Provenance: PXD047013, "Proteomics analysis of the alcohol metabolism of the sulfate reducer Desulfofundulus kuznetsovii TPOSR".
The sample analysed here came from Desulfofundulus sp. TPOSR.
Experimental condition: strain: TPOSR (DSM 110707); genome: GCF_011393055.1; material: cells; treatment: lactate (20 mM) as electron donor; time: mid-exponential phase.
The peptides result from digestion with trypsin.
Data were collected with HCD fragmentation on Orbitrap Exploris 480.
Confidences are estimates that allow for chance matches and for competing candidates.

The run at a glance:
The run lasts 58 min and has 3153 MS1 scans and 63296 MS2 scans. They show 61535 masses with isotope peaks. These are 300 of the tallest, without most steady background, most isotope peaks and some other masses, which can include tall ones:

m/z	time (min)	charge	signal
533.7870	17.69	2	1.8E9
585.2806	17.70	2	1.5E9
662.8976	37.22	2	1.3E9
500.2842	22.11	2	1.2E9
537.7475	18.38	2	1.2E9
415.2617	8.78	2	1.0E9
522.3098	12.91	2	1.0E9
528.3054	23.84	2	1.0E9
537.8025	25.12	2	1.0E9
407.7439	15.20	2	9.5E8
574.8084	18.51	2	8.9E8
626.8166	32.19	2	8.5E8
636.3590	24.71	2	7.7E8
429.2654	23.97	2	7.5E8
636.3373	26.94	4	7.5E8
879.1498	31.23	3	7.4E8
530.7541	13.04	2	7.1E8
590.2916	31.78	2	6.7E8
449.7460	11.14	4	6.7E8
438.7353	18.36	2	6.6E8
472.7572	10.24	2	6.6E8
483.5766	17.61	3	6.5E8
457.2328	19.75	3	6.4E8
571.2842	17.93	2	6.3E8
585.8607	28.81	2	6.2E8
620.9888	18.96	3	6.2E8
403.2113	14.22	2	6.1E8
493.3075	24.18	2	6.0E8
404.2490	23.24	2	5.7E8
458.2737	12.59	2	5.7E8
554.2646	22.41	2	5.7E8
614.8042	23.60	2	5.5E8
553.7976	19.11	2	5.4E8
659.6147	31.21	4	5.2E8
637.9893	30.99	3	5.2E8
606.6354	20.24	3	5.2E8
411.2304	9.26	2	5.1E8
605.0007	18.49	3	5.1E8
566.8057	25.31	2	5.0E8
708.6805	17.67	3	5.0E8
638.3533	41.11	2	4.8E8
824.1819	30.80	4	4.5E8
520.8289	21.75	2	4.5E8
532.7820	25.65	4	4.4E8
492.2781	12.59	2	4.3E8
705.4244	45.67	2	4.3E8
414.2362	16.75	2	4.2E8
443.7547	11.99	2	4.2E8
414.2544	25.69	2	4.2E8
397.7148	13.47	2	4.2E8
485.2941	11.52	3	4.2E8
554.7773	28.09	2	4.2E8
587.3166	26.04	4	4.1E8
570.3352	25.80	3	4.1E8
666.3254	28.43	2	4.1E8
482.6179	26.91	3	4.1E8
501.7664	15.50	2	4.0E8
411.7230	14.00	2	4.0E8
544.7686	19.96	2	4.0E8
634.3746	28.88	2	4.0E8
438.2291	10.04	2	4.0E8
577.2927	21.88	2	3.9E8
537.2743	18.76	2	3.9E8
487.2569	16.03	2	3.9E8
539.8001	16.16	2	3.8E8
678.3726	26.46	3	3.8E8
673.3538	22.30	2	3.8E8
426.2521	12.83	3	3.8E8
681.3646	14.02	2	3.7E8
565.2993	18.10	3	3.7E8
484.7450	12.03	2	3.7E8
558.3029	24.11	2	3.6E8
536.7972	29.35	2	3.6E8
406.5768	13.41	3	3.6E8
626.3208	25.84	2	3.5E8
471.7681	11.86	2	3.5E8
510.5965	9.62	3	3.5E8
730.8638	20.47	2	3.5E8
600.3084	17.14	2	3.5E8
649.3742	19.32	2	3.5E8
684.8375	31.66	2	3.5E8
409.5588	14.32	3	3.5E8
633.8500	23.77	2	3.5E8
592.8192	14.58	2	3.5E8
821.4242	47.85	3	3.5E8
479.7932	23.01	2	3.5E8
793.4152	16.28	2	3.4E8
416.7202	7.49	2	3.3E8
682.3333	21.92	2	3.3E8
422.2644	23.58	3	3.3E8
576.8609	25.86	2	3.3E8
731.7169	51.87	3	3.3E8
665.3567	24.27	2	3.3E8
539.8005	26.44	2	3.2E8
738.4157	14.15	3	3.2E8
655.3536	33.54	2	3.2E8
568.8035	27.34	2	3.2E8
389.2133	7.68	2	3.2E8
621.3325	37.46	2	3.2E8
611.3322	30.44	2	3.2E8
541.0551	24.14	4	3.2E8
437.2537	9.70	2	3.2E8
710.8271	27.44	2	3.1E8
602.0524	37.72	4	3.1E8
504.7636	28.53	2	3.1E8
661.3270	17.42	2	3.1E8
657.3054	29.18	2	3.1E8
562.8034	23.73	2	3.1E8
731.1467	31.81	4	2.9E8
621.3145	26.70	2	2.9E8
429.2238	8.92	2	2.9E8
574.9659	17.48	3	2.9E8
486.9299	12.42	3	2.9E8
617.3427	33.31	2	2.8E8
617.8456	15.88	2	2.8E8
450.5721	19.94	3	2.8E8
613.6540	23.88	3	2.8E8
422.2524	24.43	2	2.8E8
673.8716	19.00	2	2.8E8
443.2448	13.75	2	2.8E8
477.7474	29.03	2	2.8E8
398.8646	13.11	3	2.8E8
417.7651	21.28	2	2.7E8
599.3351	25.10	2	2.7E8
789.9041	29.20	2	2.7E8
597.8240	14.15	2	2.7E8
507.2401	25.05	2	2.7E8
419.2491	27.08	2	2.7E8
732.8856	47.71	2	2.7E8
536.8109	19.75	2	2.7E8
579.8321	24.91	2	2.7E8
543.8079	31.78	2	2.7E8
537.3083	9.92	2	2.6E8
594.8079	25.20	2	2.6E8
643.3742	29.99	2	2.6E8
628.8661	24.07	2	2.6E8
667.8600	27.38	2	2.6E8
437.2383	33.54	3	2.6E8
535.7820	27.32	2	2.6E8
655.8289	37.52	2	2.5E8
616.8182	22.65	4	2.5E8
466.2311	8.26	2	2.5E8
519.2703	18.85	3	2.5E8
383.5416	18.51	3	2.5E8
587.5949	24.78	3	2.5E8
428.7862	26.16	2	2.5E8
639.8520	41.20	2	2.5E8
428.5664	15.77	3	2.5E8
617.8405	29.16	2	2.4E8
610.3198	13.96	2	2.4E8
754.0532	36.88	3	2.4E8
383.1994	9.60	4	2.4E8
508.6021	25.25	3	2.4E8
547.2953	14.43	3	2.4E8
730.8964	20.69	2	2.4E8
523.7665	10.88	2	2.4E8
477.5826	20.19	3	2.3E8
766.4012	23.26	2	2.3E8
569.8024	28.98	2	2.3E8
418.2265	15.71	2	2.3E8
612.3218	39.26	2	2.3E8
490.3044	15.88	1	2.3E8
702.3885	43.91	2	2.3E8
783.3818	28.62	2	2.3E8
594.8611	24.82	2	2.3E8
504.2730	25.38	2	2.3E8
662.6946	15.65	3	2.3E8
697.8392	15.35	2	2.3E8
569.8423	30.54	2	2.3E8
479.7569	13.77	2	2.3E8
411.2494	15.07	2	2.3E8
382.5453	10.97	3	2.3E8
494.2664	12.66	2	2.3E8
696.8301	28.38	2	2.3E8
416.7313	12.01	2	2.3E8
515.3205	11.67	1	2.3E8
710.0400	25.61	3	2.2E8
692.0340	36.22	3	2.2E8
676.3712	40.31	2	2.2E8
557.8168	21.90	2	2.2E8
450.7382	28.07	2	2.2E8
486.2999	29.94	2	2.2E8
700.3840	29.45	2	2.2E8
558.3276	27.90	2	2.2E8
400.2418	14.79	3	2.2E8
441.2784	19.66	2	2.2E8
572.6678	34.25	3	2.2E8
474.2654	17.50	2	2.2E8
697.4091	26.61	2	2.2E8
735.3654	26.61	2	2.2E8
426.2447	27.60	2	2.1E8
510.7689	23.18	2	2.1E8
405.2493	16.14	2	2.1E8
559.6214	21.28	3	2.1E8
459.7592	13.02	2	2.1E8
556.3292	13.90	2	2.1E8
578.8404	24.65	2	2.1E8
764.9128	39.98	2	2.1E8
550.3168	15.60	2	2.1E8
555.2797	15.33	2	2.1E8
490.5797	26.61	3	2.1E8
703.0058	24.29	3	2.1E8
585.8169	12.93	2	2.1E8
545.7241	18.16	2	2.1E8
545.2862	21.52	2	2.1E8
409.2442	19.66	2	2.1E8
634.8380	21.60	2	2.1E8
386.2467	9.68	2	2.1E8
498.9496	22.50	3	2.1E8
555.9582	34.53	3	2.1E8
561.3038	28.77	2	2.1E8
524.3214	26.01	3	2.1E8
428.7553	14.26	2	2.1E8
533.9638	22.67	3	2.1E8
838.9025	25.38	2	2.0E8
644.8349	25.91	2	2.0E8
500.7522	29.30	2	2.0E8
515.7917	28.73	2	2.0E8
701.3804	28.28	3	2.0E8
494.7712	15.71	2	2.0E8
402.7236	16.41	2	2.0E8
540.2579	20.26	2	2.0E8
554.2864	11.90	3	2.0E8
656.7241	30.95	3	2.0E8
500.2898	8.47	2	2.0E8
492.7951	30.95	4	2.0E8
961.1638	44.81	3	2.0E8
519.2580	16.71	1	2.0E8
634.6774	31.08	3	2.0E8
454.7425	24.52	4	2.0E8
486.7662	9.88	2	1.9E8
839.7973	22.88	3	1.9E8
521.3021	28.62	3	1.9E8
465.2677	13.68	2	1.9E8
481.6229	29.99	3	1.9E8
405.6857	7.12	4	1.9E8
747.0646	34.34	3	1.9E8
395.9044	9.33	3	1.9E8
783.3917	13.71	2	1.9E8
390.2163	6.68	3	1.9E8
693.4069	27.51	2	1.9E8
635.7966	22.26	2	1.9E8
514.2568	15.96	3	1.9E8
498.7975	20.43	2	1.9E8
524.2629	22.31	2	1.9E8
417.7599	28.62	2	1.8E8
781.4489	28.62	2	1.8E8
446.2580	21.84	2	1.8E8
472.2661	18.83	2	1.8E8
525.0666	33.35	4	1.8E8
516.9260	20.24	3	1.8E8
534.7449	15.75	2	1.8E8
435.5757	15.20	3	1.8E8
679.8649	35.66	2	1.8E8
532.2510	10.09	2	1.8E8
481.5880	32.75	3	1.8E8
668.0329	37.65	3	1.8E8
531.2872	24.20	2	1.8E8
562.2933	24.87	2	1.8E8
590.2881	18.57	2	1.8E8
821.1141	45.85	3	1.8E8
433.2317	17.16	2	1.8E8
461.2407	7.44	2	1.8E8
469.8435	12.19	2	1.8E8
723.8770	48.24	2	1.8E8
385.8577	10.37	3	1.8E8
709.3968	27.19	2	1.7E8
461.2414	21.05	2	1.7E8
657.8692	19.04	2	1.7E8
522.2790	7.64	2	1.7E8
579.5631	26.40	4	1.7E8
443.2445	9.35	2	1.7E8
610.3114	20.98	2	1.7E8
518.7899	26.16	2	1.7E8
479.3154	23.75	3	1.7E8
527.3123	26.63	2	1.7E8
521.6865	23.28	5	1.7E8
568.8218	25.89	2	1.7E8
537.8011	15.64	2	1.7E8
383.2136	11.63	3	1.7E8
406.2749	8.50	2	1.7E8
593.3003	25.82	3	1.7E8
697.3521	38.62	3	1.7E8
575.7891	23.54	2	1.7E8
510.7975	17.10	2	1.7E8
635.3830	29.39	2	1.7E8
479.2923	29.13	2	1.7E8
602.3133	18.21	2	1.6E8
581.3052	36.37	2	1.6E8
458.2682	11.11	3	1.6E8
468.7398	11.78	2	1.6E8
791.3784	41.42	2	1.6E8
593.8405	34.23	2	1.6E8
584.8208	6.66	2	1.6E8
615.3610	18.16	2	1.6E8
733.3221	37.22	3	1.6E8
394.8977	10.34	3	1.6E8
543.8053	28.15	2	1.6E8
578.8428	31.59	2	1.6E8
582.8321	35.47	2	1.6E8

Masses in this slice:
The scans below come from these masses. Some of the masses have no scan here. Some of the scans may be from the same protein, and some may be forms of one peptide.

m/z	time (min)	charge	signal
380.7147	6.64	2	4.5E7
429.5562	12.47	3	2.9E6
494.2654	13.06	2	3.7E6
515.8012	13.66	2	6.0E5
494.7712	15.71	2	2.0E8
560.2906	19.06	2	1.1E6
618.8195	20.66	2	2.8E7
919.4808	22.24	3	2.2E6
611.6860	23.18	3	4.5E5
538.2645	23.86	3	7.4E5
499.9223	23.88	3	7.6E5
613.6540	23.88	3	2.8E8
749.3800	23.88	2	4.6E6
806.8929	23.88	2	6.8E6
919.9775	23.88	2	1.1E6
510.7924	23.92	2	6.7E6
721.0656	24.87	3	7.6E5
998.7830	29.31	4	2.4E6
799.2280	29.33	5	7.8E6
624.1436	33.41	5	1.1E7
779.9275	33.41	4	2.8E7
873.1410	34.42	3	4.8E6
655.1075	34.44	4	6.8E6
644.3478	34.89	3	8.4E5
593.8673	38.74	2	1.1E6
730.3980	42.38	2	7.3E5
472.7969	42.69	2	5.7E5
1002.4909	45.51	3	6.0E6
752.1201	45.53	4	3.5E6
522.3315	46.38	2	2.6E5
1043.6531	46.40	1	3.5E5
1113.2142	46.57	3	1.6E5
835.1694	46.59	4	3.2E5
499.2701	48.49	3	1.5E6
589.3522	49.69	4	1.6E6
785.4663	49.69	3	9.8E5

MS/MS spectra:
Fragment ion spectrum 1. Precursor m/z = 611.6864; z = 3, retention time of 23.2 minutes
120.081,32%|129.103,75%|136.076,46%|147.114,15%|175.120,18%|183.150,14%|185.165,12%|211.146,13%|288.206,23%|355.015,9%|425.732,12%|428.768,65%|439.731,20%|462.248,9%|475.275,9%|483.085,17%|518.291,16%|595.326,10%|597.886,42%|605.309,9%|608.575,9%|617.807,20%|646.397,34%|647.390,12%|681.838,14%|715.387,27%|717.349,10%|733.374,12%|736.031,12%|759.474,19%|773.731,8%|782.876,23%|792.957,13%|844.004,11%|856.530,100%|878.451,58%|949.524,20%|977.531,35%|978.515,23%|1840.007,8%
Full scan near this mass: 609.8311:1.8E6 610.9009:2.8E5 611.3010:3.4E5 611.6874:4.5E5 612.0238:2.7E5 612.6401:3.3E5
Top candidate: FTGRPGVYVPLKETIR [high, 99%]
Protein: ATP synthase subunit beta (atpD, A0A1M6HP77, Desulfofundulus thermosubterraneus)
Peak identities: 856.53: y7; 428.77: y7^2; 878.45: b8; 136.08: imm. Y; 977.53: b9; 646.40: y5; 120.08: imm. F; 715.39: b7; 288.21: y2; 439.73: b8^2; 949.52: a9; 759.47: y6; 175.12: y1; 518.29: y4; 183.15: int PL-CO; 792.96: y14^2; 211.15: int PL; 462.25: b4

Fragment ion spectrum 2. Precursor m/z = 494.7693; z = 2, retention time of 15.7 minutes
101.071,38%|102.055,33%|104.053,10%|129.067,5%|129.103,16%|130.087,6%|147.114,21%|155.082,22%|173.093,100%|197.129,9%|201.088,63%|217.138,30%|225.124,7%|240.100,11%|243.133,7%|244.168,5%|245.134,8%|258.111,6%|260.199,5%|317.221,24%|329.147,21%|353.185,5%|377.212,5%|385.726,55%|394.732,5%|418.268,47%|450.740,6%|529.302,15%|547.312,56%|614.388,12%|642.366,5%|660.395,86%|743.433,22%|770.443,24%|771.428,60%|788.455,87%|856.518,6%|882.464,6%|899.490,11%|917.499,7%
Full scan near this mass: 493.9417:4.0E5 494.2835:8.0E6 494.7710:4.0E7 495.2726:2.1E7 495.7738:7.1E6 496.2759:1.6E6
Top candidate: AEQLETGLK [high, 99%]
Protein: ATP synthase subunit beta (atpD, A0A1M6HP77, Desulfofundulus thermosubterraneus)
Peak identities: 173.09: a2; 788.46: y7; 660.40: y6; 201.09: b2; 771.43: y7-NH3; 547.31: y5; 385.73: y7-H2O^2; 418.27: y4; 101.07: imm. Q; 102.06: imm. E; 317.22: y3; 770.44: y7-H2O; 329.15: b3; 147.11: y1; 129.10: y1-H2O; 529.30: y5-H2O; 899.49: y8-H2O; 240.10: int EQ-H2O; 243.13: int LE; 225.12: int LE-H2O; 917.50: y8; 450.74: y8-NH3^2; 130.09: y1-NH3; 258.11: int EQ; 260.20: y2; 394.73: y7^2

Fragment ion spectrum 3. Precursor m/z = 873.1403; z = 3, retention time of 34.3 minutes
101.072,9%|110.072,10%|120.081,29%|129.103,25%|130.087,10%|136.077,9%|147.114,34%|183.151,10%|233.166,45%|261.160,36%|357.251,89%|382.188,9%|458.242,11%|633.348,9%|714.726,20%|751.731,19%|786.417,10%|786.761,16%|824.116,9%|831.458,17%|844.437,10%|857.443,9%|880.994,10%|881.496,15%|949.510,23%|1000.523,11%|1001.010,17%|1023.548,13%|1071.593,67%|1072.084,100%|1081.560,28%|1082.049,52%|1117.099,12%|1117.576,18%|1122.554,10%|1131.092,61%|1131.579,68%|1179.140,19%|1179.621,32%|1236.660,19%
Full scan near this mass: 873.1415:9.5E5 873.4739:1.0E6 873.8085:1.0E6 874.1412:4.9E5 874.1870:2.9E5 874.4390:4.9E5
Top candidate: FLSQPFHVAEQFTGRPGVYVPLK [fairly high, 90%]
Protein: ATP synthase subunit beta (atpD, A0A1M6HP77, Desulfofundulus thermosubterraneus)
Peak identities: 357.25: y3; 1071.59: y19^2; 1131.09: b20^2; 233.17: a2; 261.16: b2; 147.11: y1; 1179.62: b21^2; 120.08: imm. F; 1081.56: b19^2; 129.10: y1-H2O; 949.51: y17^2; 1179.14: y21^2; 831.46: y15^2; 881.50: y16^2 M+1; 458.24: b4-H2O; 880.99: y16^2; 1122.55: b20-NH3^2; 110.07: imm. H; 130.09: y1-NH3; 382.19: int PFH; 101.07: imm. Q; 136.08: imm. Y; 857.44: b7; 824.12: y22^3

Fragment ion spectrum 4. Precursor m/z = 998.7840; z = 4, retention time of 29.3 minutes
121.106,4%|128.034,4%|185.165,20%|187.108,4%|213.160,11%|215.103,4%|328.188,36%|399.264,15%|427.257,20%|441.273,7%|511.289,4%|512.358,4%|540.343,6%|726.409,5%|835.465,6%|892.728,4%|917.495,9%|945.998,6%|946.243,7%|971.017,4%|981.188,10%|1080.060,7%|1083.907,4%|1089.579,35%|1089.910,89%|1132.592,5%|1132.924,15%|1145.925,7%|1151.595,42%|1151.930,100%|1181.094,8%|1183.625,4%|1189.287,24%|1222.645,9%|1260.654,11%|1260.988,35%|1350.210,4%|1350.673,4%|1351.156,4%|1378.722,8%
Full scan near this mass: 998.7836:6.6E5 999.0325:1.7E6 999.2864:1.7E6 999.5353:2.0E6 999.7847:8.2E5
Top candidate: no reliable match

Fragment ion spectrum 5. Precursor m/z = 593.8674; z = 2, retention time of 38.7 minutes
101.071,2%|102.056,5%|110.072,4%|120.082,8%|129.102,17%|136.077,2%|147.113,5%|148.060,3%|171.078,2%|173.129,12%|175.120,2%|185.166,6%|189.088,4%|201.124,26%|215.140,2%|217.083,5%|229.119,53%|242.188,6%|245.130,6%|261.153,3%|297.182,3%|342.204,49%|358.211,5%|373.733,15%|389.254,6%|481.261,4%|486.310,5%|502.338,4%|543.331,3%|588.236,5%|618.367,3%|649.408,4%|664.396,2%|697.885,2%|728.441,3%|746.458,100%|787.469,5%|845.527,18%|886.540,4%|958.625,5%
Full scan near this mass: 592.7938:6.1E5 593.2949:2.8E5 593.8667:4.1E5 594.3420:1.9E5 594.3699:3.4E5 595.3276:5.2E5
Top candidate: DLLVPFLKGGK [high, 99%]
Protein: ATP synthase subunit beta (atpD, A0A1M6HP77, Desulfofundulus thermosubterraneus)
Peak identities: 746.46: y7; 229.12: b2; 342.20: b3; 201.12: a2; 845.53: y8; 129.10: y1-H2O; 373.73: y7^2; 120.08: imm. F; 245.13: int PF; 389.25: y4; 242.19: int LK; 486.31: int PFLK; 147.11: y1; 502.34: y5; 649.41: y6; 543.33: int PFLKG

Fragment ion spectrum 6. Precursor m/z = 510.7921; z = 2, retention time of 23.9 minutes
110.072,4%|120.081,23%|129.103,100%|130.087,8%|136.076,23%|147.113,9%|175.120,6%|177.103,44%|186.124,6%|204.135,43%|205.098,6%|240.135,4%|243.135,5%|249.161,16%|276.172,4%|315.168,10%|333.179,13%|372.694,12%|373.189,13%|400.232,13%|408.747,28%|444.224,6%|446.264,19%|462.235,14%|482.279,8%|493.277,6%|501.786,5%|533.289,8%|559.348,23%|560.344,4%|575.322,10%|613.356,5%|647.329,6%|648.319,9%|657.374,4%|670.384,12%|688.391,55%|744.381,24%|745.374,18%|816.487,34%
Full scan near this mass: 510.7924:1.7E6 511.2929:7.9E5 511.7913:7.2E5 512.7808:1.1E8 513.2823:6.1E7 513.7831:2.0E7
Top candidate: GFKEILEGK [high, 99%]
Protein: ATP synthase subunit beta (atpD, A0A1M6HP77, Desulfofundulus thermosubterraneus)
Peak identities: 129.10: y1-H2O; 177.10: a2; 204.14: y2; 816.49: y7; 408.75: y7^2; 559.35: y5; 120.08: imm. F; 446.26: y4; 462.24: b4; 333.18: y3; 400.23: y7-NH3^2; 575.32: b5; 315.17: y3-H2O; 147.11: y1; 482.28: y8^2; 130.09: y1-NH3; 186.12: y2-H2O; 444.22: b4-H2O; 205.10: b2; 501.79: p-H2O^2; 243.14: int EI; 276.17: int FK

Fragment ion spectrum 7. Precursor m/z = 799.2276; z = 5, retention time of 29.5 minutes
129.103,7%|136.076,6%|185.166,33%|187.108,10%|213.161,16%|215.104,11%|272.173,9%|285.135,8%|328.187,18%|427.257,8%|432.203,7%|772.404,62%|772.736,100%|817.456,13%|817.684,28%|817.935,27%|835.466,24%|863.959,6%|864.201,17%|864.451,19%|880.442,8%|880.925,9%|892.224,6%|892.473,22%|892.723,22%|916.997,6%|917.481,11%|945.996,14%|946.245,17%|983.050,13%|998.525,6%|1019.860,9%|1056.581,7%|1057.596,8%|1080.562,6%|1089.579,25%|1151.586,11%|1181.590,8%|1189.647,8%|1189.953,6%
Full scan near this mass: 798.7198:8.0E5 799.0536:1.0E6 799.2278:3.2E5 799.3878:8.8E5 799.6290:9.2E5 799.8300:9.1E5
Top candidate: LVDVLGEP[Oxidation]IDGKGPIKSDFYYPIHRPAPPLAEQSTR [very low, 15%]; alternatively LVDVLGEPIDGKGP[Oxidation]IKSDFYYPIHRPAPPLAEQSTR [very low, 15%]; alternatively anything else [medium, 70%]
Too few site-determining ions to place the modification firmly.
Protein: ATP synthase subunit beta (atpD, A0A1M6HP77, Desulfofundulus thermosubterraneus), if the peptide is right
Peak identities for the leading candidate: 185.17: a2; 1089.58: y29^3; 835.47: y15^2; 328.19: b3; 213.16: b2; 1151.59: y31^3; 427.26: b4; 998.53: y9; 1080.56: b20^2; 917.00: y16^2; 136.08: imm. Y

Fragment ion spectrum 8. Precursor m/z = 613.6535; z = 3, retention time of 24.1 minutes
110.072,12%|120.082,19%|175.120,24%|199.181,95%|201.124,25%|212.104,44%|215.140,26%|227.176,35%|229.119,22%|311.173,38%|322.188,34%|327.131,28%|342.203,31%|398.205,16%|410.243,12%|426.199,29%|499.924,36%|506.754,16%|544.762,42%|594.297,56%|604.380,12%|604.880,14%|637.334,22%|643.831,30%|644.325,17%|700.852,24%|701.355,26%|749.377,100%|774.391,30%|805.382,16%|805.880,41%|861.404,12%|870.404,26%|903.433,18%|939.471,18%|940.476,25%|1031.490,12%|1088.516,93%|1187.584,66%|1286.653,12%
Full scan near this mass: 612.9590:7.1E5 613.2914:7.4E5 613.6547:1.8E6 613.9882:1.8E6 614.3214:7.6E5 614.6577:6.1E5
Top candidate: ILDPNVVGQEHYEVAR [high, 99%]
Protein: ATP synthase subunit beta (atpD, A0A1M6HP77, Desulfofundulus thermosubterraneus)
Peak identities: 749.38: y13^2; 199.18: a2; 1088.52: y9; 1187.58: y10; 594.30: y10^2; 212.10: int PN; 544.76: y9^2; 311.17: int PNV; 499.92: y13^3; 227.18: b2; 342.20: b3; 774.39: y6; 643.83: y11^2; 426.20: int DPNV; 327.13: int DPN; 701.36: y12^2 M+1; 201.12: int LD-CO; 700.85: y12^2; 175.12: y1; 637.33: y5; 229.12: int LD; 903.43: y7; 110.07: imm. H; 1286.65: y11; 410.24: int PNVV; 1031.49: y8

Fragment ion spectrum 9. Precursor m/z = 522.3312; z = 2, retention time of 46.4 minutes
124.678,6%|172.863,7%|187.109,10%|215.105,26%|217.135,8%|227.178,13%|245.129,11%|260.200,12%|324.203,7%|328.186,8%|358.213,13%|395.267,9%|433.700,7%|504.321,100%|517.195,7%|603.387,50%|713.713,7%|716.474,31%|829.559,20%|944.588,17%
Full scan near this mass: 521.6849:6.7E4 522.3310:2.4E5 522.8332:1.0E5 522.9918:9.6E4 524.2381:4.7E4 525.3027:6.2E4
Top candidate: VDLLVPFLK [high, 99%]
Protein: ATP synthase subunit beta (atpD, A0A1M6HP77, Desulfofundulus thermosubterraneus)
Peak identities: 504.32: y4; 603.39: y5; 716.47: y6; 215.11: b2; 829.56: y7; 944.59: y8; 358.21: int PFL; 227.18: int LL; 260.20: y2; 245.13: int PF; 187.11: a2; 328.19: b3; 217.14: int PF-CO

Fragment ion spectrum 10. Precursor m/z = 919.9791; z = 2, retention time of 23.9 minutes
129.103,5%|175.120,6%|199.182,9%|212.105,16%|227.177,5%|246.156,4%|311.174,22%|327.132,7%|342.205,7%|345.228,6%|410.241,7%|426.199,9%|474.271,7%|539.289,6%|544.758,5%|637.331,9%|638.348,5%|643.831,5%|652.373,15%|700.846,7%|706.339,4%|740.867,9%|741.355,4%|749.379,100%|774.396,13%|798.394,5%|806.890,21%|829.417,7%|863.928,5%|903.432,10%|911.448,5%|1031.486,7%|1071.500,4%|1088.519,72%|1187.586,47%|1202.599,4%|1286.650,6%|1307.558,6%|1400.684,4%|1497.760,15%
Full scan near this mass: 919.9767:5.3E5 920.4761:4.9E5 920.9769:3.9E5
The same neutral mass as scan 8, in a different charge state and at about the same time. Shared peaks include scan 8's y8, y9, y9^2, y10, y11, y11^2, y12^2 and y13^2.
Top candidate: ILDPNVVGQEHYEVAR [high, 99%]
Protein: ATP synthase subunit beta (atpD, A0A1M6HP77, Desulfofundulus thermosubterraneus)
Peak identities: 749.38: y13^2; 1088.52: y9; 1187.59: y10; 311.17: int PNV; 806.89: y14^2; 212.11: int PN; 652.37: b6; 1497.76: y13; 774.40: y6; 903.43: y7; 637.33: y5; 426.20: int DPNV; 740.87: y13-NH3^2; 199.18: a2; 342.21: b3; 1031.49: y8; 410.24: int PNVV; 700.85: y12^2; 474.27: y4; 327.13: int DPN; 175.12: y1; 1286.65: y11; 345.23: y3; 227.18: b2; 911.45: p-NH3^2; 643.83: y11^2; 544.76: y9^2; 1071.50: y9-NH3; 246.16: y2; 1400.68: y12; 1202.60: b11

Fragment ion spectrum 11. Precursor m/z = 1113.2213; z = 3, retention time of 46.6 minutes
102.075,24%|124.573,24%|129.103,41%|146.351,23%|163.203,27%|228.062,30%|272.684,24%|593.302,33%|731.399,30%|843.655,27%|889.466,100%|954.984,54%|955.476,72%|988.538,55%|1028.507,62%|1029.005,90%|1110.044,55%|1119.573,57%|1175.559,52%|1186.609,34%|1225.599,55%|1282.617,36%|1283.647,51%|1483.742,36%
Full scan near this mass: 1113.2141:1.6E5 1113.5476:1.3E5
Top candidate: GFKEILEGKHDDLPEEAFYMVGTIDDAVAK [low, 60%]; alternatively anything else [low, 40%]
Protein: ATP synthase subunit beta (atpD, A0A1M6HP77, Desulfofundulus thermosubterraneus), if the peptide is right
Peak identities: 889.47: y9; 1029.01: b18^2 M+1; 1028.51: b18^2; 1119.57: y11; 988.54: y10; 1110.04: b19^2; 954.98: b17^2; 1175.56: b20^2; 129.10: y1-H2O; 1282.62: y12; 1483.74: y14-NH3; 731.40: y7

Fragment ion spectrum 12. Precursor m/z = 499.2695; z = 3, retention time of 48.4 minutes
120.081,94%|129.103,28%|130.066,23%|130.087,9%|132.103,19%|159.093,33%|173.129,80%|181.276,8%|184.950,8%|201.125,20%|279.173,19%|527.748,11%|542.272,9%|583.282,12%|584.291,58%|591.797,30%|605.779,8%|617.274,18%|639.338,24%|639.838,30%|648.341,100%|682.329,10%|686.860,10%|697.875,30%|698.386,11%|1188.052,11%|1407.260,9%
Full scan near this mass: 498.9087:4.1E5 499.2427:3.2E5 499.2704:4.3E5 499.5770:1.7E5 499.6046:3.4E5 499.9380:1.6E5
Top candidate: TVIVMELINNIAK, carrying a calcium ion in place of two protons (+37.947 Da) at an undetermined site [low, 40%]; alternatively anything else [low, 60%]
Protein: ATP synthase subunit beta (atpD, A0A1M6HP77, Desulfofundulus thermosubterraneus), if the peptide is right
Peak identities: 648.34: y11^2; 173.13: a2; 697.88: y12^2; 591.80: y10^2; 639.84: y11-NH3^2; 129.10: y1-H2O; 639.34: y11-H2O^2; 201.13: b2; 583.28: y10-NH3^2; 130.09: y1-NH3; 542.27: y9^2

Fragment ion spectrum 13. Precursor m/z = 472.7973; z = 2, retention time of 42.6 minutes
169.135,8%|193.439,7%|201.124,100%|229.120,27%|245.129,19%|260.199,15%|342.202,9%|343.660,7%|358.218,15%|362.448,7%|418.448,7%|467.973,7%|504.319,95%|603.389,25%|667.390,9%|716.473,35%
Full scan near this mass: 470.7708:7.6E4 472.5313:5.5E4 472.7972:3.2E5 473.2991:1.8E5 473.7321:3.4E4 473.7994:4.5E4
Compared with scan 9, the neutral mass is about 99.07 Da lighter. Recurring here: that scan's y2, y4, y5 and y6. Shifted by that mass: scan 9's b3 to 229.12 (b2 here).
Top candidate: DLLVPFLK [high, 98%]
Protein: ATP synthase subunit beta (atpD, A0A1M6HP77, Desulfofundulus thermosubterraneus)
Peak identities: 201.12: a2; 504.32: y4; 716.47: y6; 229.12: b2; 603.39: y5; 245.13: int PF; 260.20: y2; 667.39: b6-H2O; 342.20: b3

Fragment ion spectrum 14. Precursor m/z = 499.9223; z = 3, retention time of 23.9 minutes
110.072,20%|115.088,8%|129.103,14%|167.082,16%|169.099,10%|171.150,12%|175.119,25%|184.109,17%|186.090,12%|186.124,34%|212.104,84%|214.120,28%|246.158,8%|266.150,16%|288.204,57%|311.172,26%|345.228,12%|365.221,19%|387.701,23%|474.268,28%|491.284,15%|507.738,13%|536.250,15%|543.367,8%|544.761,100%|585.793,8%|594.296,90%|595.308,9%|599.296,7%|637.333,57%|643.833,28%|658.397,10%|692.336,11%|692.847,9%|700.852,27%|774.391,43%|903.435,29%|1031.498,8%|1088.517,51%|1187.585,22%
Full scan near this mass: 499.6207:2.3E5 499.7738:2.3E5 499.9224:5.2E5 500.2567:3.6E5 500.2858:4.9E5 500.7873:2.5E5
Relative to scan 8, the neutral mass is about 341.19 Da lighter. The two peak together, so the shorter may have broken off the longer in the ion source. The peaks in common include that scan's y7, y8, y9, y9^2, y10, y10^2, y11^2 and y12^2.
Top candidate: PNVVGQEHYEVAR [high, 99%]
Protein: ATP synthase subunit beta (atpD, A0A1M6HP77, Desulfofundulus thermosubterraneus)
Peak identities: 544.76: y9^2; 594.30: y10^2; 212.10: b2; 637.33: y5; 1088.52: y9; 774.39: y6; 186.12: int NV-CO; 903.44: y7; 214.12: int NV; 474.27: y4; 643.83: y11^2; 700.85: y12^2; 311.17: b3; 175.12: y1; 387.70: y6^2; 1187.59: y10; 110.07: imm. H; 184.11: a2; 536.25: y9-NH3^2; 507.74: y8-NH3^2; 186.09: int GQ; 345.23: y3; 692.34: y12-NH3^2; 246.16: y2; 1031.50: y8

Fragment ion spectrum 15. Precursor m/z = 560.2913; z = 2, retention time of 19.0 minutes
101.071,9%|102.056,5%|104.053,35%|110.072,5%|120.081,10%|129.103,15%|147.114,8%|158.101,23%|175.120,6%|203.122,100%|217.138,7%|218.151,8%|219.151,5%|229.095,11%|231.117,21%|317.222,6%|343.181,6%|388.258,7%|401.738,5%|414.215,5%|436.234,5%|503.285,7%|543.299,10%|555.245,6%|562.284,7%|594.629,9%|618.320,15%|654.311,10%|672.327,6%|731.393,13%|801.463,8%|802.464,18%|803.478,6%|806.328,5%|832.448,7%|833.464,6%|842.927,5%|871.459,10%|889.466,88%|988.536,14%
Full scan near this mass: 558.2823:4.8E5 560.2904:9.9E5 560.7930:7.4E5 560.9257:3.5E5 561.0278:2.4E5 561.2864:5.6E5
Top candidate: MVGTIDDAVAK [high, 99%]
Protein: ATP synthase subunit beta (atpD, A0A1M6HP77, Desulfofundulus thermosubterraneus)
Peak identities: 203.12: a2; 889.47: y9; 104.05: imm. M; 231.12: b2; 618.32: y6; 129.10: y1-H2O; 988.54: y10; 731.39: y7; 871.46: y9-H2O; 147.11: y1; 218.15: y2; 832.45: y8; 503.29: y5; 388.26: y4; 317.22: y3; 436.23: y9-H2O^2

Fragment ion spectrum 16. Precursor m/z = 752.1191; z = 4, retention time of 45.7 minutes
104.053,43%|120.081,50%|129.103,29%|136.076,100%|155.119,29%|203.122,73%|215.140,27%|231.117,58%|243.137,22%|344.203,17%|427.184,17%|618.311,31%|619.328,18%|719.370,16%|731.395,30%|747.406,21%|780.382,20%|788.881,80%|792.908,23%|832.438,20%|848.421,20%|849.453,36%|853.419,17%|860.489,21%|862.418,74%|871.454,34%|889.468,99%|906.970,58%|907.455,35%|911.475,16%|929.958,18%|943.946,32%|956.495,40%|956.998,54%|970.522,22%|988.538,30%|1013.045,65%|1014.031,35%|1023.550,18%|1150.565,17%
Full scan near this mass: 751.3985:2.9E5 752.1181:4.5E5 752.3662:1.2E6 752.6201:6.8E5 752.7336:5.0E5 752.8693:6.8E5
Against scan 15, this peptide measures about 1885.88 Da heavier. Recurring here: that scan's y6, y7, y8, y9 and y10.
Top candidate: EILEGKHDDLPEEAFYMVGTIDDAVAK [fairly high, 90%]
Protein: ATP synthase subunit beta (atpD, A0A1M6HP77, Desulfofundulus thermosubterraneus)
Peak identities: 136.08: imm. Y; 889.47: y9; 788.88: b14^2; 862.42: b15^2; 203.12: int MV-CO; 231.12: int MV; 120.08: imm. F; 104.05: imm. M; 871.45: y9-H2O; 943.95: b16^2; 618.31: y6; 988.54: y10; 731.40: y7; 129.10: y1-H2O; 215.14: a2; 970.52: y10-H2O; 243.14: b2; 832.44: y8; 1150.57: b10; 427.18: int PEEA; 853.42: b15-H2O^2

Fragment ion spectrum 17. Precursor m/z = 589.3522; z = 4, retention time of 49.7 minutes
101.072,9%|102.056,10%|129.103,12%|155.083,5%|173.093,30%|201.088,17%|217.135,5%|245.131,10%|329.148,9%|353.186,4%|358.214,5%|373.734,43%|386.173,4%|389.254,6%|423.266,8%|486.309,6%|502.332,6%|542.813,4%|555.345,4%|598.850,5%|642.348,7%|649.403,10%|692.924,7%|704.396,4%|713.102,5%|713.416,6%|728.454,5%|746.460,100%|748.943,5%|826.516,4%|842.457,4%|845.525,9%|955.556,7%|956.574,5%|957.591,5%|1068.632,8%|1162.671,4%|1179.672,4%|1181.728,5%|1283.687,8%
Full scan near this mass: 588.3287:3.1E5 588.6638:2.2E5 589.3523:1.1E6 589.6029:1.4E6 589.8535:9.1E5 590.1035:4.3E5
Compared with scan 5, the neutral mass is about 1167.66 Da heavier. The peaks in common include that scan's y4, y5, y6, y7, y7^2 and y8.
Top candidate: AEQLETGLKVVDLLVPFLKGGK [fairly high, 90%]
Protein: ATP synthase subunit beta (atpD, A0A1M6HP77, Desulfofundulus thermosubterraneus)
Peak identities: 746.46: y7; 373.73: y7^2; 173.09: a2; 201.09: b2; 129.10: y1-H2O; 102.06: imm. E; 245.13: int PF; 649.40: y6; 329.15: b3; 845.53: y8; 101.07: imm. Q; 1283.69: b12; 423.27: y8^2; 1068.63: y20-H2O^2; 642.35: b12^2; 692.92: y13^2; 389.25: y4; 502.33: y5; 486.31: int PFLK; 217.14: y6^3; 358.21: int PFL

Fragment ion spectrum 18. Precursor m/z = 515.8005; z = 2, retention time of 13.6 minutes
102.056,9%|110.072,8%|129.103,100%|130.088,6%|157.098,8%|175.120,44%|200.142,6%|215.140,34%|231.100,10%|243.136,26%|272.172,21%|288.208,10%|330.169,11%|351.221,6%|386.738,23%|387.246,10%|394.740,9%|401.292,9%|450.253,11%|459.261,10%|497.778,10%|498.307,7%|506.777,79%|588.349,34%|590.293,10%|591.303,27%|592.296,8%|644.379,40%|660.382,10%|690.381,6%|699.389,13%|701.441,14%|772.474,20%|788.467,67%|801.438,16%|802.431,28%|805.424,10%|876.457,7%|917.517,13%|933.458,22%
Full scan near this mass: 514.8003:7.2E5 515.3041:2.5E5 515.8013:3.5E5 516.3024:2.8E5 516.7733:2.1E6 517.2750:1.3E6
Top candidate: LESLGEVRK [fairly high, 95%]
Protein: HTH cro/C1-type domain-containing protein (SAMN02745219_02726, A0A1M6JXE9, Desulfofundulus thermosubterraneus)
Peak identities: 129.10: y1-H2O; 788.47: y7; 588.35: y5; 215.14: a2; 243.14: b2; 701.44: y6; 917.52: y8; 330.17: b3; 450.25: y8-H2O^2; 459.26: y8^2; 102.06: imm. E; 394.74: y7^2; 130.09: y1-NH3; 351.22: y6^2

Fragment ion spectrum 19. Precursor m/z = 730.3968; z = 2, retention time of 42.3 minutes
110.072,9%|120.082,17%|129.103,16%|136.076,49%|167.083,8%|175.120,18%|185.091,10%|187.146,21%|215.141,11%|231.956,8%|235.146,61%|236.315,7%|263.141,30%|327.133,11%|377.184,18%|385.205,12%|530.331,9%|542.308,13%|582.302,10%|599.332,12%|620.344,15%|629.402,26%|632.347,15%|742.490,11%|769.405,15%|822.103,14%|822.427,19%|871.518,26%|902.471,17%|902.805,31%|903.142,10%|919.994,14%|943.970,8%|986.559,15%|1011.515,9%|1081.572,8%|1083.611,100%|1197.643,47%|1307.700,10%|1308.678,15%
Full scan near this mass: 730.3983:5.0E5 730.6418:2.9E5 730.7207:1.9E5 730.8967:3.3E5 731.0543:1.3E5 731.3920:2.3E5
Top candidate: YVNPDEIVELIR [high, 99%]
Protein: HTH cro/C1-type domain-containing protein (SAMN02745219_02726, A0A1M6JXE9, Desulfofundulus thermosubterraneus)
Peak identities: 1083.61: y9; 235.15: a2; 136.08: imm. Y; 1197.64: y10; 263.14: b2; 629.40: y5; 377.18: b3; 175.12: y1; 986.56: y8; 542.31: y9^2; 599.33: y10^2; 327.13: int NPD; 742.49: y6; 530.33: y4

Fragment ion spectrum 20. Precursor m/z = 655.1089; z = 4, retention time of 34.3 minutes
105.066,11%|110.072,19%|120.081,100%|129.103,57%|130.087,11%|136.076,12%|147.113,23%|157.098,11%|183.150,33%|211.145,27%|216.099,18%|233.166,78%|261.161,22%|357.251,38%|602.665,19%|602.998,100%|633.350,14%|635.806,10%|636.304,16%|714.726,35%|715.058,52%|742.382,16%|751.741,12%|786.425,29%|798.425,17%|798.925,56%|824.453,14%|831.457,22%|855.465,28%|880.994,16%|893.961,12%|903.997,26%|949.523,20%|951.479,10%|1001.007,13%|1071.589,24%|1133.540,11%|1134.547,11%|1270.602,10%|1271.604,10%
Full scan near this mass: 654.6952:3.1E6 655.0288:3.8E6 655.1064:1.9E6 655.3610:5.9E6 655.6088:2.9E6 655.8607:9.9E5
Same neutral mass as scan 3, in a different charge state and at about the same time. Recurring here: scan 3's b2, y1, y3, y15^2, y16^2, y17^2 and y19^2.
Top candidate: FLSQPFHVAEQFTGRPGVYVPLK [fairly high, 90%]
Protein: ATP synthase subunit beta (atpD, A0A1M6HP77, Desulfofundulus thermosubterraneus)
Peak identities: 120.08: imm. F; 233.17: a2; 129.10: y1-H2O; 715.06: y19^3 M+1; 357.25: y3; 714.73: y19^3; 183.15: int PL-CO; 786.43: y21^3; 211.15: int PL; 1071.59: y19^2; 147.11: y1; 831.46: y15^2; 261.16: b2; 949.52: y17^2; 110.07: imm. H; 216.10: int SQ; 880.99: y16^2; 633.35: y17^3; 136.08: imm. Y; 157.10: int GV; 130.09: y1-NH3

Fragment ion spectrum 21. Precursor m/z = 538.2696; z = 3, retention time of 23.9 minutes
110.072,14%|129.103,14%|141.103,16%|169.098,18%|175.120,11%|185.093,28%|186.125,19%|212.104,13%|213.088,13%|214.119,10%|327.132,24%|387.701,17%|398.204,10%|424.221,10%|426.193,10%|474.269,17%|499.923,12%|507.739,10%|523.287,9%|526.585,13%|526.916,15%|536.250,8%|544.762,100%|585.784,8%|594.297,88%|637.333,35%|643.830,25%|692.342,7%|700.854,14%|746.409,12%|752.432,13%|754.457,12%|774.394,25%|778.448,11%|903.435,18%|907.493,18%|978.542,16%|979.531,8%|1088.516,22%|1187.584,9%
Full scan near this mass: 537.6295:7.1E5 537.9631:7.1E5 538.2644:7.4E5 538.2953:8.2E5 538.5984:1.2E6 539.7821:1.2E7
Against scan 14, this peptide measures about 115.04 Da heavier. The two peak together, so the shorter may have broken off the longer in the ion source. Recurring here: scan 14's y6^2, y7, y9, y9^2, y10, y10^2, y11^2 and y12^2.
Top candidate: DPNVVGQEHYEVAR [fairly high, 90%]
Protein: ATP synthase subunit beta (atpD, A0A1M6HP77, Desulfofundulus thermosubterraneus)
Peak identities: 544.76: y9^2; 594.30: y10^2; 637.33: y5; 185.09: a2; 643.83: y11^2; 774.39: y6; 327.13: b3; 1088.52: y9; 186.13: int NV-CO; 903.44: y7; 474.27: y4; 387.70: y6^2; 700.85: y12^2; 110.07: imm. H; 213.09: b2; 212.10: int PN; 499.92: y13^3; 175.12: y1; 507.74: y8-NH3^2; 214.12: int NV; 1187.58: y10; 536.25: y9-NH3^2; 585.78: y10-NH3^2; 692.34: b7-H2O

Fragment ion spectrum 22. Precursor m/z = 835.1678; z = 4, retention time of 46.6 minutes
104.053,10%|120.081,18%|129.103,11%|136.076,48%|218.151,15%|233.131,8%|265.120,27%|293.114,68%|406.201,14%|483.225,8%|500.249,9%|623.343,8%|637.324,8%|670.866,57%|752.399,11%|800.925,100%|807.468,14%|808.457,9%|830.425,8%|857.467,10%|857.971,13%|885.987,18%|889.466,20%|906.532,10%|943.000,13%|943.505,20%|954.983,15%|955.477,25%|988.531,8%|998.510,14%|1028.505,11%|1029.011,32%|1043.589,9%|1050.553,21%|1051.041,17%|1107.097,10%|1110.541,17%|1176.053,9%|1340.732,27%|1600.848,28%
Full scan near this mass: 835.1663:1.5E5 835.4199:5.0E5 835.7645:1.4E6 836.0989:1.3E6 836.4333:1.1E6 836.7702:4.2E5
Against scan 16, the neutral mass is about 332.19 Da heavier. The peaks in common include scan 16's y9 and y10. Moved by the same mass, divided by the ion's charge: that scan's b14^2 to 954.98 (b17^2 here), b15^2 to 1028.51 (b18^2 here).
Top candidate: GFKEILEGKHDDLPEEAFYMVGTIDDAVAK [low, 60%]; alternatively anything else [low, 40%]
Protein: ATP synthase subunit beta (atpD, A0A1M6HP77, Desulfofundulus thermosubterraneus), if the peptide is right
Peak identities: 136.08: imm. Y; 955.48: b17^2 M+1; 889.47: y9; 120.08: imm. F; 954.98: b17^2; 218.15: y2; 129.10: y1-H2O; 1028.51: b18^2; 104.05: imm. M; 988.53: y10
Likely also present: YELSQNGLPYPAEHVLAYLEAK (3+), giving 293.11: b2; 406.20: b3; 623.34: y5; 807.47: y7; 906.53: y8; 1043.59: y9; 1340.73: y12; 1600.85: y14

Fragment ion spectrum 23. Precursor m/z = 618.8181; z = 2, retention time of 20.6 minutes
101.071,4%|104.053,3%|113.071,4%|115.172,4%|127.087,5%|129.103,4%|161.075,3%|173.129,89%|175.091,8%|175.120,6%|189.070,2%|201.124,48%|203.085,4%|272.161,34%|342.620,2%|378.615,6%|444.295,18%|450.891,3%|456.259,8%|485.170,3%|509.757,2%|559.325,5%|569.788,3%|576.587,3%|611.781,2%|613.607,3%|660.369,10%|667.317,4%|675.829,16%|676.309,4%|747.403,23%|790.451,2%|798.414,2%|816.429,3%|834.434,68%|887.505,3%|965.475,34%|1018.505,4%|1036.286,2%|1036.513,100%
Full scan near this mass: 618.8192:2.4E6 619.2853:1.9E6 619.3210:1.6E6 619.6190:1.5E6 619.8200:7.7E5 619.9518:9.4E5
Top candidate: TVAMSSTDGLVR [high, 99%]
Protein: ATP synthase subunit beta (atpD, A0A1M6HP77, Desulfofundulus thermosubterraneus)
Peak identities: 1036.51: y10; 173.13: a2; 834.43: y8; 201.12: b2; 272.16: b3; 965.48: y9; 747.40: y7; 444.30: y4; 660.37: y6; 175.09: int AM-CO; 175.12: y1; 559.33: y5; 203.09: int AM; 1018.51: y10-H2O; 104.05: imm. M; 816.43: y8-H2O; 509.76: y10-H2O^2

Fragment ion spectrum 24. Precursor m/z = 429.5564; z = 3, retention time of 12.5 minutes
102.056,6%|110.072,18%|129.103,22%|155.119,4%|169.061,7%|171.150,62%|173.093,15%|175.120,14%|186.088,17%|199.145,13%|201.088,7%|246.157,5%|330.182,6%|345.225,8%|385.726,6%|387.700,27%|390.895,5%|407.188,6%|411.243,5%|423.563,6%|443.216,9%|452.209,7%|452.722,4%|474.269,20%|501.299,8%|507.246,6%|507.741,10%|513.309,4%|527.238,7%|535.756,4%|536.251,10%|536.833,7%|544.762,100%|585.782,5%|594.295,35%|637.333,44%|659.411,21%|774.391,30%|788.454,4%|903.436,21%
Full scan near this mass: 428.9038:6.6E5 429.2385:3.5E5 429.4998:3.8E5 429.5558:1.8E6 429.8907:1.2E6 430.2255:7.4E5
Against scan 14, this peptide measures about 211.10 Da lighter. The peaks in common include scan 14's y3, y4, y5, y6, y6^2, y7, y9^2 and y10^2.
Top candidate: VVGQEHYEVAR [high, 99%]
Protein: ATP synthase subunit beta (atpD, A0A1M6HP77, Desulfofundulus thermosubterraneus)
Peak identities: 544.76: y9^2; 171.15: a2; 637.33: y5; 594.30: y10^2; 774.39: y6; 387.70: y6^2; 903.44: y7; 474.27: y4; 110.07: imm. H; 186.09: int GQ; 175.12: y1; 199.15: b2; 536.25: y9-NH3^2; 507.74: y8-NH3^2; 443.22: y7-H2O^2; 345.23: y3; 507.25: y8-H2O^2; 102.06: imm. E; 246.16: y2; 585.78: y10-NH3^2; 535.76: y9-H2O^2

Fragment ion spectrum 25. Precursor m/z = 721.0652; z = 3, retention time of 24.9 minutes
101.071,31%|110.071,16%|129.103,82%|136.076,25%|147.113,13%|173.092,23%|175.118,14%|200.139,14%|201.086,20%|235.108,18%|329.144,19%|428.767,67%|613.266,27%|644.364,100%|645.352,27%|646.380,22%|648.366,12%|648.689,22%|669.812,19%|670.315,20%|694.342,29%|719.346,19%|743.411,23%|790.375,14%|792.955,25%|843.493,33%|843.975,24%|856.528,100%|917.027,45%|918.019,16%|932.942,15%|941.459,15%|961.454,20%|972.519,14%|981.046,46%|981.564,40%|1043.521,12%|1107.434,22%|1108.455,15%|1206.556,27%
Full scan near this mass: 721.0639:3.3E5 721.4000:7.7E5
Relative to scan 1, the neutral mass is about 328.14 Da heavier. Shared peaks include that scan's y1, y7, y7^2 and y14^2. Moved by the same mass: that scan's b4 to 790.38 (b7 here), b7 to 1043.52 (b10 here).
Top candidate: AEQFTGRPGVYVPLKETIR [high, 99%]
Protein: ATP synthase subunit beta (atpD, A0A1M6HP77, Desulfofundulus thermosubterraneus)
Peak identities: 856.53: y7; 428.77: y7^2; 981.05: y17^2; 917.03: y16^2; 843.49: y15^2; 101.07: imm. Q; 792.96: y14^2; 136.08: imm. Y; 173.09: a2; 646.38: y5; 201.09: b2; 329.14: b3; 790.38: b7; 175.12: y1; 1043.52: b10

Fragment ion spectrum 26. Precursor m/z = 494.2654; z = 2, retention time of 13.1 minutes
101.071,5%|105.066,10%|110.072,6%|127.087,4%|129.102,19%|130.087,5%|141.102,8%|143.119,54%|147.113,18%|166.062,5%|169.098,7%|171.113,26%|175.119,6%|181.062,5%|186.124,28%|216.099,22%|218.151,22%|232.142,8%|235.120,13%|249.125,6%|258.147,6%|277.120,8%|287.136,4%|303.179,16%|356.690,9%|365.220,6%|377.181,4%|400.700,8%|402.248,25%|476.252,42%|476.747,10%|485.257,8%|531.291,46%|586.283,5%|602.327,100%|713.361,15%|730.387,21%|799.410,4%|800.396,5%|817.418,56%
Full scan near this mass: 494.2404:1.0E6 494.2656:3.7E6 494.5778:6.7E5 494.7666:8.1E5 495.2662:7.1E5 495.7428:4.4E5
Top candidate: GLSQAEVAGR [high, 99%]
Protein: HTH cro/C1-type domain-containing protein (SAMN02745219_02726, A0A1M6JXE9, Desulfofundulus thermosubterraneus)
Peak identities: 602.33: y6; 817.42: y8; 143.12: a2; 531.29: y5; 171.11: b2; 402.25: y4; 216.10: int SQ; 730.39: y7; 303.18: y3; 713.36: y7-NH3; 356.69: y7-H2O^2; 232.14: y2; 400.70: y8-NH3^2; 485.26: p-H2O^2; 175.12: y1; 258.15: b3; 800.40: y8-NH3; 101.07: imm. Q; 586.28: b6; 287.14: int SQA; 799.41: y8-H2O

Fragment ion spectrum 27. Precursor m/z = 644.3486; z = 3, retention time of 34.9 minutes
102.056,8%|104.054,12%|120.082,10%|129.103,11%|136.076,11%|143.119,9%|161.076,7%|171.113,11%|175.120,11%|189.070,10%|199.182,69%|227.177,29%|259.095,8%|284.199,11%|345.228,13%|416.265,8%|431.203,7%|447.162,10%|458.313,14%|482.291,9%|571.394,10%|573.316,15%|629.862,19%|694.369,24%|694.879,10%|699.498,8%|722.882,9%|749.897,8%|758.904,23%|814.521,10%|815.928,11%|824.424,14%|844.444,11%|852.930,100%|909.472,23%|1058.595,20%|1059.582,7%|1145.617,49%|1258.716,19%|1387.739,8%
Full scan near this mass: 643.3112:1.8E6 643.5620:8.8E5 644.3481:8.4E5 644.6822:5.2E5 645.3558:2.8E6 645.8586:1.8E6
Top candidate: ILGMEELSDEDKLIVAR [high, 99%]
Protein: ATP synthase subunit beta (atpD, A0A1M6HP77, Desulfofundulus thermosubterraneus)
Peak identities: 852.93: y15^2; 199.18: a2; 1145.62: y10; 227.18: b2; 694.37: y12^2; 909.47: y16^2; 758.90: y13^2; 1058.60: y9; 629.86: y11^2; 1258.72: y11; 573.32: y10^2; 458.31: y4; 824.42: y14^2; 345.23: y3; 104.05: imm. M; 175.12: y1; 284.20: b3; 171.11: int LG; 814.52: y7; 571.39: y5; 447.16: int GMEE; 189.07: int GM; 143.12: int LG-CO; 699.50: y6; 259.10: int EE; 1387.74: y12; 102.06: imm. E; 749.90: y13-H2O^2; 431.20: int LGME; 161.08: int GM-CO

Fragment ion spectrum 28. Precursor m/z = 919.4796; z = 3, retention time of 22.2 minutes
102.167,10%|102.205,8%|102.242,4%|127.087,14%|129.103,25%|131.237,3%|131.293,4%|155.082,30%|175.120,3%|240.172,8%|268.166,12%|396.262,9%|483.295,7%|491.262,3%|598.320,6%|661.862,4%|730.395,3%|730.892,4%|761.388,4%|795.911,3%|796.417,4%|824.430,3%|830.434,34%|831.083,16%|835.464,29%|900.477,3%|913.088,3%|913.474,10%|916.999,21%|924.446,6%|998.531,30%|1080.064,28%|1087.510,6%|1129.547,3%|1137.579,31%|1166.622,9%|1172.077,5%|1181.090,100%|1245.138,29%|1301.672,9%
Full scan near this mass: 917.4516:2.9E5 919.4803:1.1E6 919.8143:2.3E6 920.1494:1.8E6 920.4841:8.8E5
Top candidate: no peptide assigned

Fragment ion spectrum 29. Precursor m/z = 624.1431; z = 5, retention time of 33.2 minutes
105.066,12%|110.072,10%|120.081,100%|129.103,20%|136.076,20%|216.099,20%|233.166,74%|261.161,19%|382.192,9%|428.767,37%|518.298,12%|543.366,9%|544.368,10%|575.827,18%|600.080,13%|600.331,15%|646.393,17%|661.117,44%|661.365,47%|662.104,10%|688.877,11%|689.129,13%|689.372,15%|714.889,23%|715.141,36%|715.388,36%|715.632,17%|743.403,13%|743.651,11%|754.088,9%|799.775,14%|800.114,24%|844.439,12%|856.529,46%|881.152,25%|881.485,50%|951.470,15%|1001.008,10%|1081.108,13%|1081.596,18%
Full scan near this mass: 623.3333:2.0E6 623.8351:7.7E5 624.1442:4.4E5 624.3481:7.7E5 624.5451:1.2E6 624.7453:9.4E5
Against scan 20, the neutral mass is about 499.27 Da heavier. Recurring here: scan 20's b2. Shifted by that mass, divided by the ion's charge: scan 20's y1 to 646.39 (y5 here), y3 to 856.53 (y7 here), y15^2 to 1081.11 (y19^2 here), y17^3 to 799.78 (y21^3 here), y19^3 to 881.15 (y23^3 here).
Top candidate: FLSQPFHVAEQFTGRPGVYVPLKETIR [fairly high, 90%]
Protein: ATP synthase subunit beta (atpD, A0A1M6HP77, Desulfofundulus thermosubterraneus)
Peak identities: 120.08: imm. F; 233.17: a2; 881.49: y23^3 M+1; 856.53: y7; 428.77: y7^2; 881.15: y23^3; 800.11: y21^3 M+1; 136.08: imm. Y; 216.10: int SQ; 261.16: b2; 646.39: y5; 799.78: y21^3; 1081.11: y19^2; 518.30: y4; 110.07: imm. H; 382.19: int PFH; 754.09: y20^3

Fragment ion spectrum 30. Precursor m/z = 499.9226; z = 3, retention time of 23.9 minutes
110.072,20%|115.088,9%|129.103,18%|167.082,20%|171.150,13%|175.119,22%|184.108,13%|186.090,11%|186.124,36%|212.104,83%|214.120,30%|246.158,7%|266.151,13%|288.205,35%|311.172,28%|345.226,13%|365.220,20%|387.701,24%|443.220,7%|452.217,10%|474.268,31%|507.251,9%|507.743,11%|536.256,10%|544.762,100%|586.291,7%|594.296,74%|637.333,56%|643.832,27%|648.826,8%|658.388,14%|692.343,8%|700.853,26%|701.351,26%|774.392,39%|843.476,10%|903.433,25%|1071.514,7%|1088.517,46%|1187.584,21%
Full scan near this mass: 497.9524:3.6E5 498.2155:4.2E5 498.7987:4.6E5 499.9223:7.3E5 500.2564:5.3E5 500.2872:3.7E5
Same precursor as scan 14 and at about the same time. Shared peaks include that scan's y6^2, y7, y9, y9^2, y10, y10^2, y11^2 and y12^2.
Top candidate: PNVVGQEHYEVAR [high, 99%]
Protein: ATP synthase subunit beta (atpD, A0A1M6HP77, Desulfofundulus thermosubterraneus)
Peak identities: 544.76: y9^2; 212.10: b2; 594.30: y10^2; 637.33: y5; 1088.52: y9; 774.39: y6; 186.12: int NV-CO; 474.27: y4; 214.12: int NV; 311.17: b3; 643.83: y11^2; 701.35: y12^2 M+1; 700.85: y12^2; 903.43: y7; 387.70: y6^2; 175.12: y1; 1187.58: y10; 110.07: imm. H; 184.11: a2; 345.23: y3; 186.09: int GQ; 452.22: y7^2; 692.34: y12-NH3^2; 246.16: y2; 443.22: y7-H2O^2

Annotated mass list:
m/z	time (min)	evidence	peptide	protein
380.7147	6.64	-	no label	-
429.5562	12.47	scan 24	VVGQEHYEVAR	atpD
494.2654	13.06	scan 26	GLSQAEVAGR	HTH cro/C1-type domain-containing protein (A0A1M6JXE9)
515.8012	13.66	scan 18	LESLGEVRK	HTH cro/C1-type domain-containing protein (A0A1M6JXE9)
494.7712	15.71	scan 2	AEQLETGLK	atpD
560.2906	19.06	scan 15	MVGTIDDAVAK	atpD
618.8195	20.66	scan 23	TVAMSSTDGLVR	atpD
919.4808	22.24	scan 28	no label	-
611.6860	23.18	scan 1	FTGRPGVYVPLKETIR	atpD
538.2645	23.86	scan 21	DPNVVGQEHYEVAR	atpD
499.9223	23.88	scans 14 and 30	PNVVGQEHYEVAR	atpD
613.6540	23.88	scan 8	ILDPNVVGQEHYEVAR	atpD
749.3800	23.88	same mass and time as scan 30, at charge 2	PNVVGQEHYEVAR	atpD
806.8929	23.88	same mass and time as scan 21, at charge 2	DPNVVGQEHYEVAR	atpD
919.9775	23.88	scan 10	ILDPNVVGQEHYEVAR	atpD
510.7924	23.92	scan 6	GFKEILEGK	atpD
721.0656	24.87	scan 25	AEQFTGRPGVYVPLKETIR	atpD
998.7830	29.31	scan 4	no label	-
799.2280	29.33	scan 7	LVDVLGEP[Oxidation]IDGKGPIKSDFYYPIHRPAPPLAEQSTR (only a guess)	atpD, if the peptide is right
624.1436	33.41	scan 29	FLSQPFHVAEQFTGRPGVYVPLKETIR	atpD
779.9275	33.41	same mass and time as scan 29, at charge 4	FLSQPFHVAEQFTGRPGVYVPLKETIR	atpD
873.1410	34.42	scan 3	FLSQPFHVAEQFTGRPGVYVPLK	atpD
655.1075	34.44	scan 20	FLSQPFHVAEQFTGRPGVYVPLK	atpD
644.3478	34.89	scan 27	ILGMEELSDEDKLIVAR	atpD
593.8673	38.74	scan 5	DLLVPFLKGGK	atpD
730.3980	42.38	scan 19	YVNPDEIVELIR	HTH cro/C1-type domain-containing protein (A0A1M6JXE9)
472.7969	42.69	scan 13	DLLVPFLK	atpD
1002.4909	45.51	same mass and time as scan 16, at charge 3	EILEGKHDDLPEEAFYMVGTIDDAVAK	atpD
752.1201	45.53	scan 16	EILEGKHDDLPEEAFYMVGTIDDAVAK	atpD
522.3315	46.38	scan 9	VDLLVPFLK	atpD
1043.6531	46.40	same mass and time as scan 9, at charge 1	VDLLVPFLK	atpD
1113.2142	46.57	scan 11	GFKEILEGKHDDLPEEAFYMVGTIDDAVAK (uncertain)	atpD, if the peptide is right
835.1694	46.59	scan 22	GFKEILEGKHDDLPEEAFYMVGTIDDAVAK (uncertain)	atpD, if the peptide is right
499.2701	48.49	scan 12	TVIVMELINNIAK, carrying a calcium ion in place of two protons (+37.947 Da) at an undetermined site (only a guess)	atpD, if the peptide is right
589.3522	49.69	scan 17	AEQLETGLKVVDLLVPFLKGGK	atpD
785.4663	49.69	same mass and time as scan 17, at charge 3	AEQLETGLKVVDLLVPFLKGGK	atpD

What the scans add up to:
- Scans 1, 2, 3, 5, 6, 8, 9, 10, 13, 14, 15, 16, 17, 20, 21, 23, 24, 25, 27, 29 and 30: 18 peptides of ATP synthase subunit beta (atpD, A0A1M6HP77, Desulfofundulus thermosubterraneus). These scans cover residues 55-66, 125-146, 346-361, 379-395 and 402-458 of its 467 residues. Scans 7, 11, 12 and 22 may belong here too.
- Scans 18, 19 and 26: 3 peptides of HTH cro/C1-type domain-containing protein (SAMN02745219_02726, A0A1M6JXE9, Desulfofundulus thermosubterraneus). These scans cover residues 35-44, 55-63 and 164-175 of its 179 residues.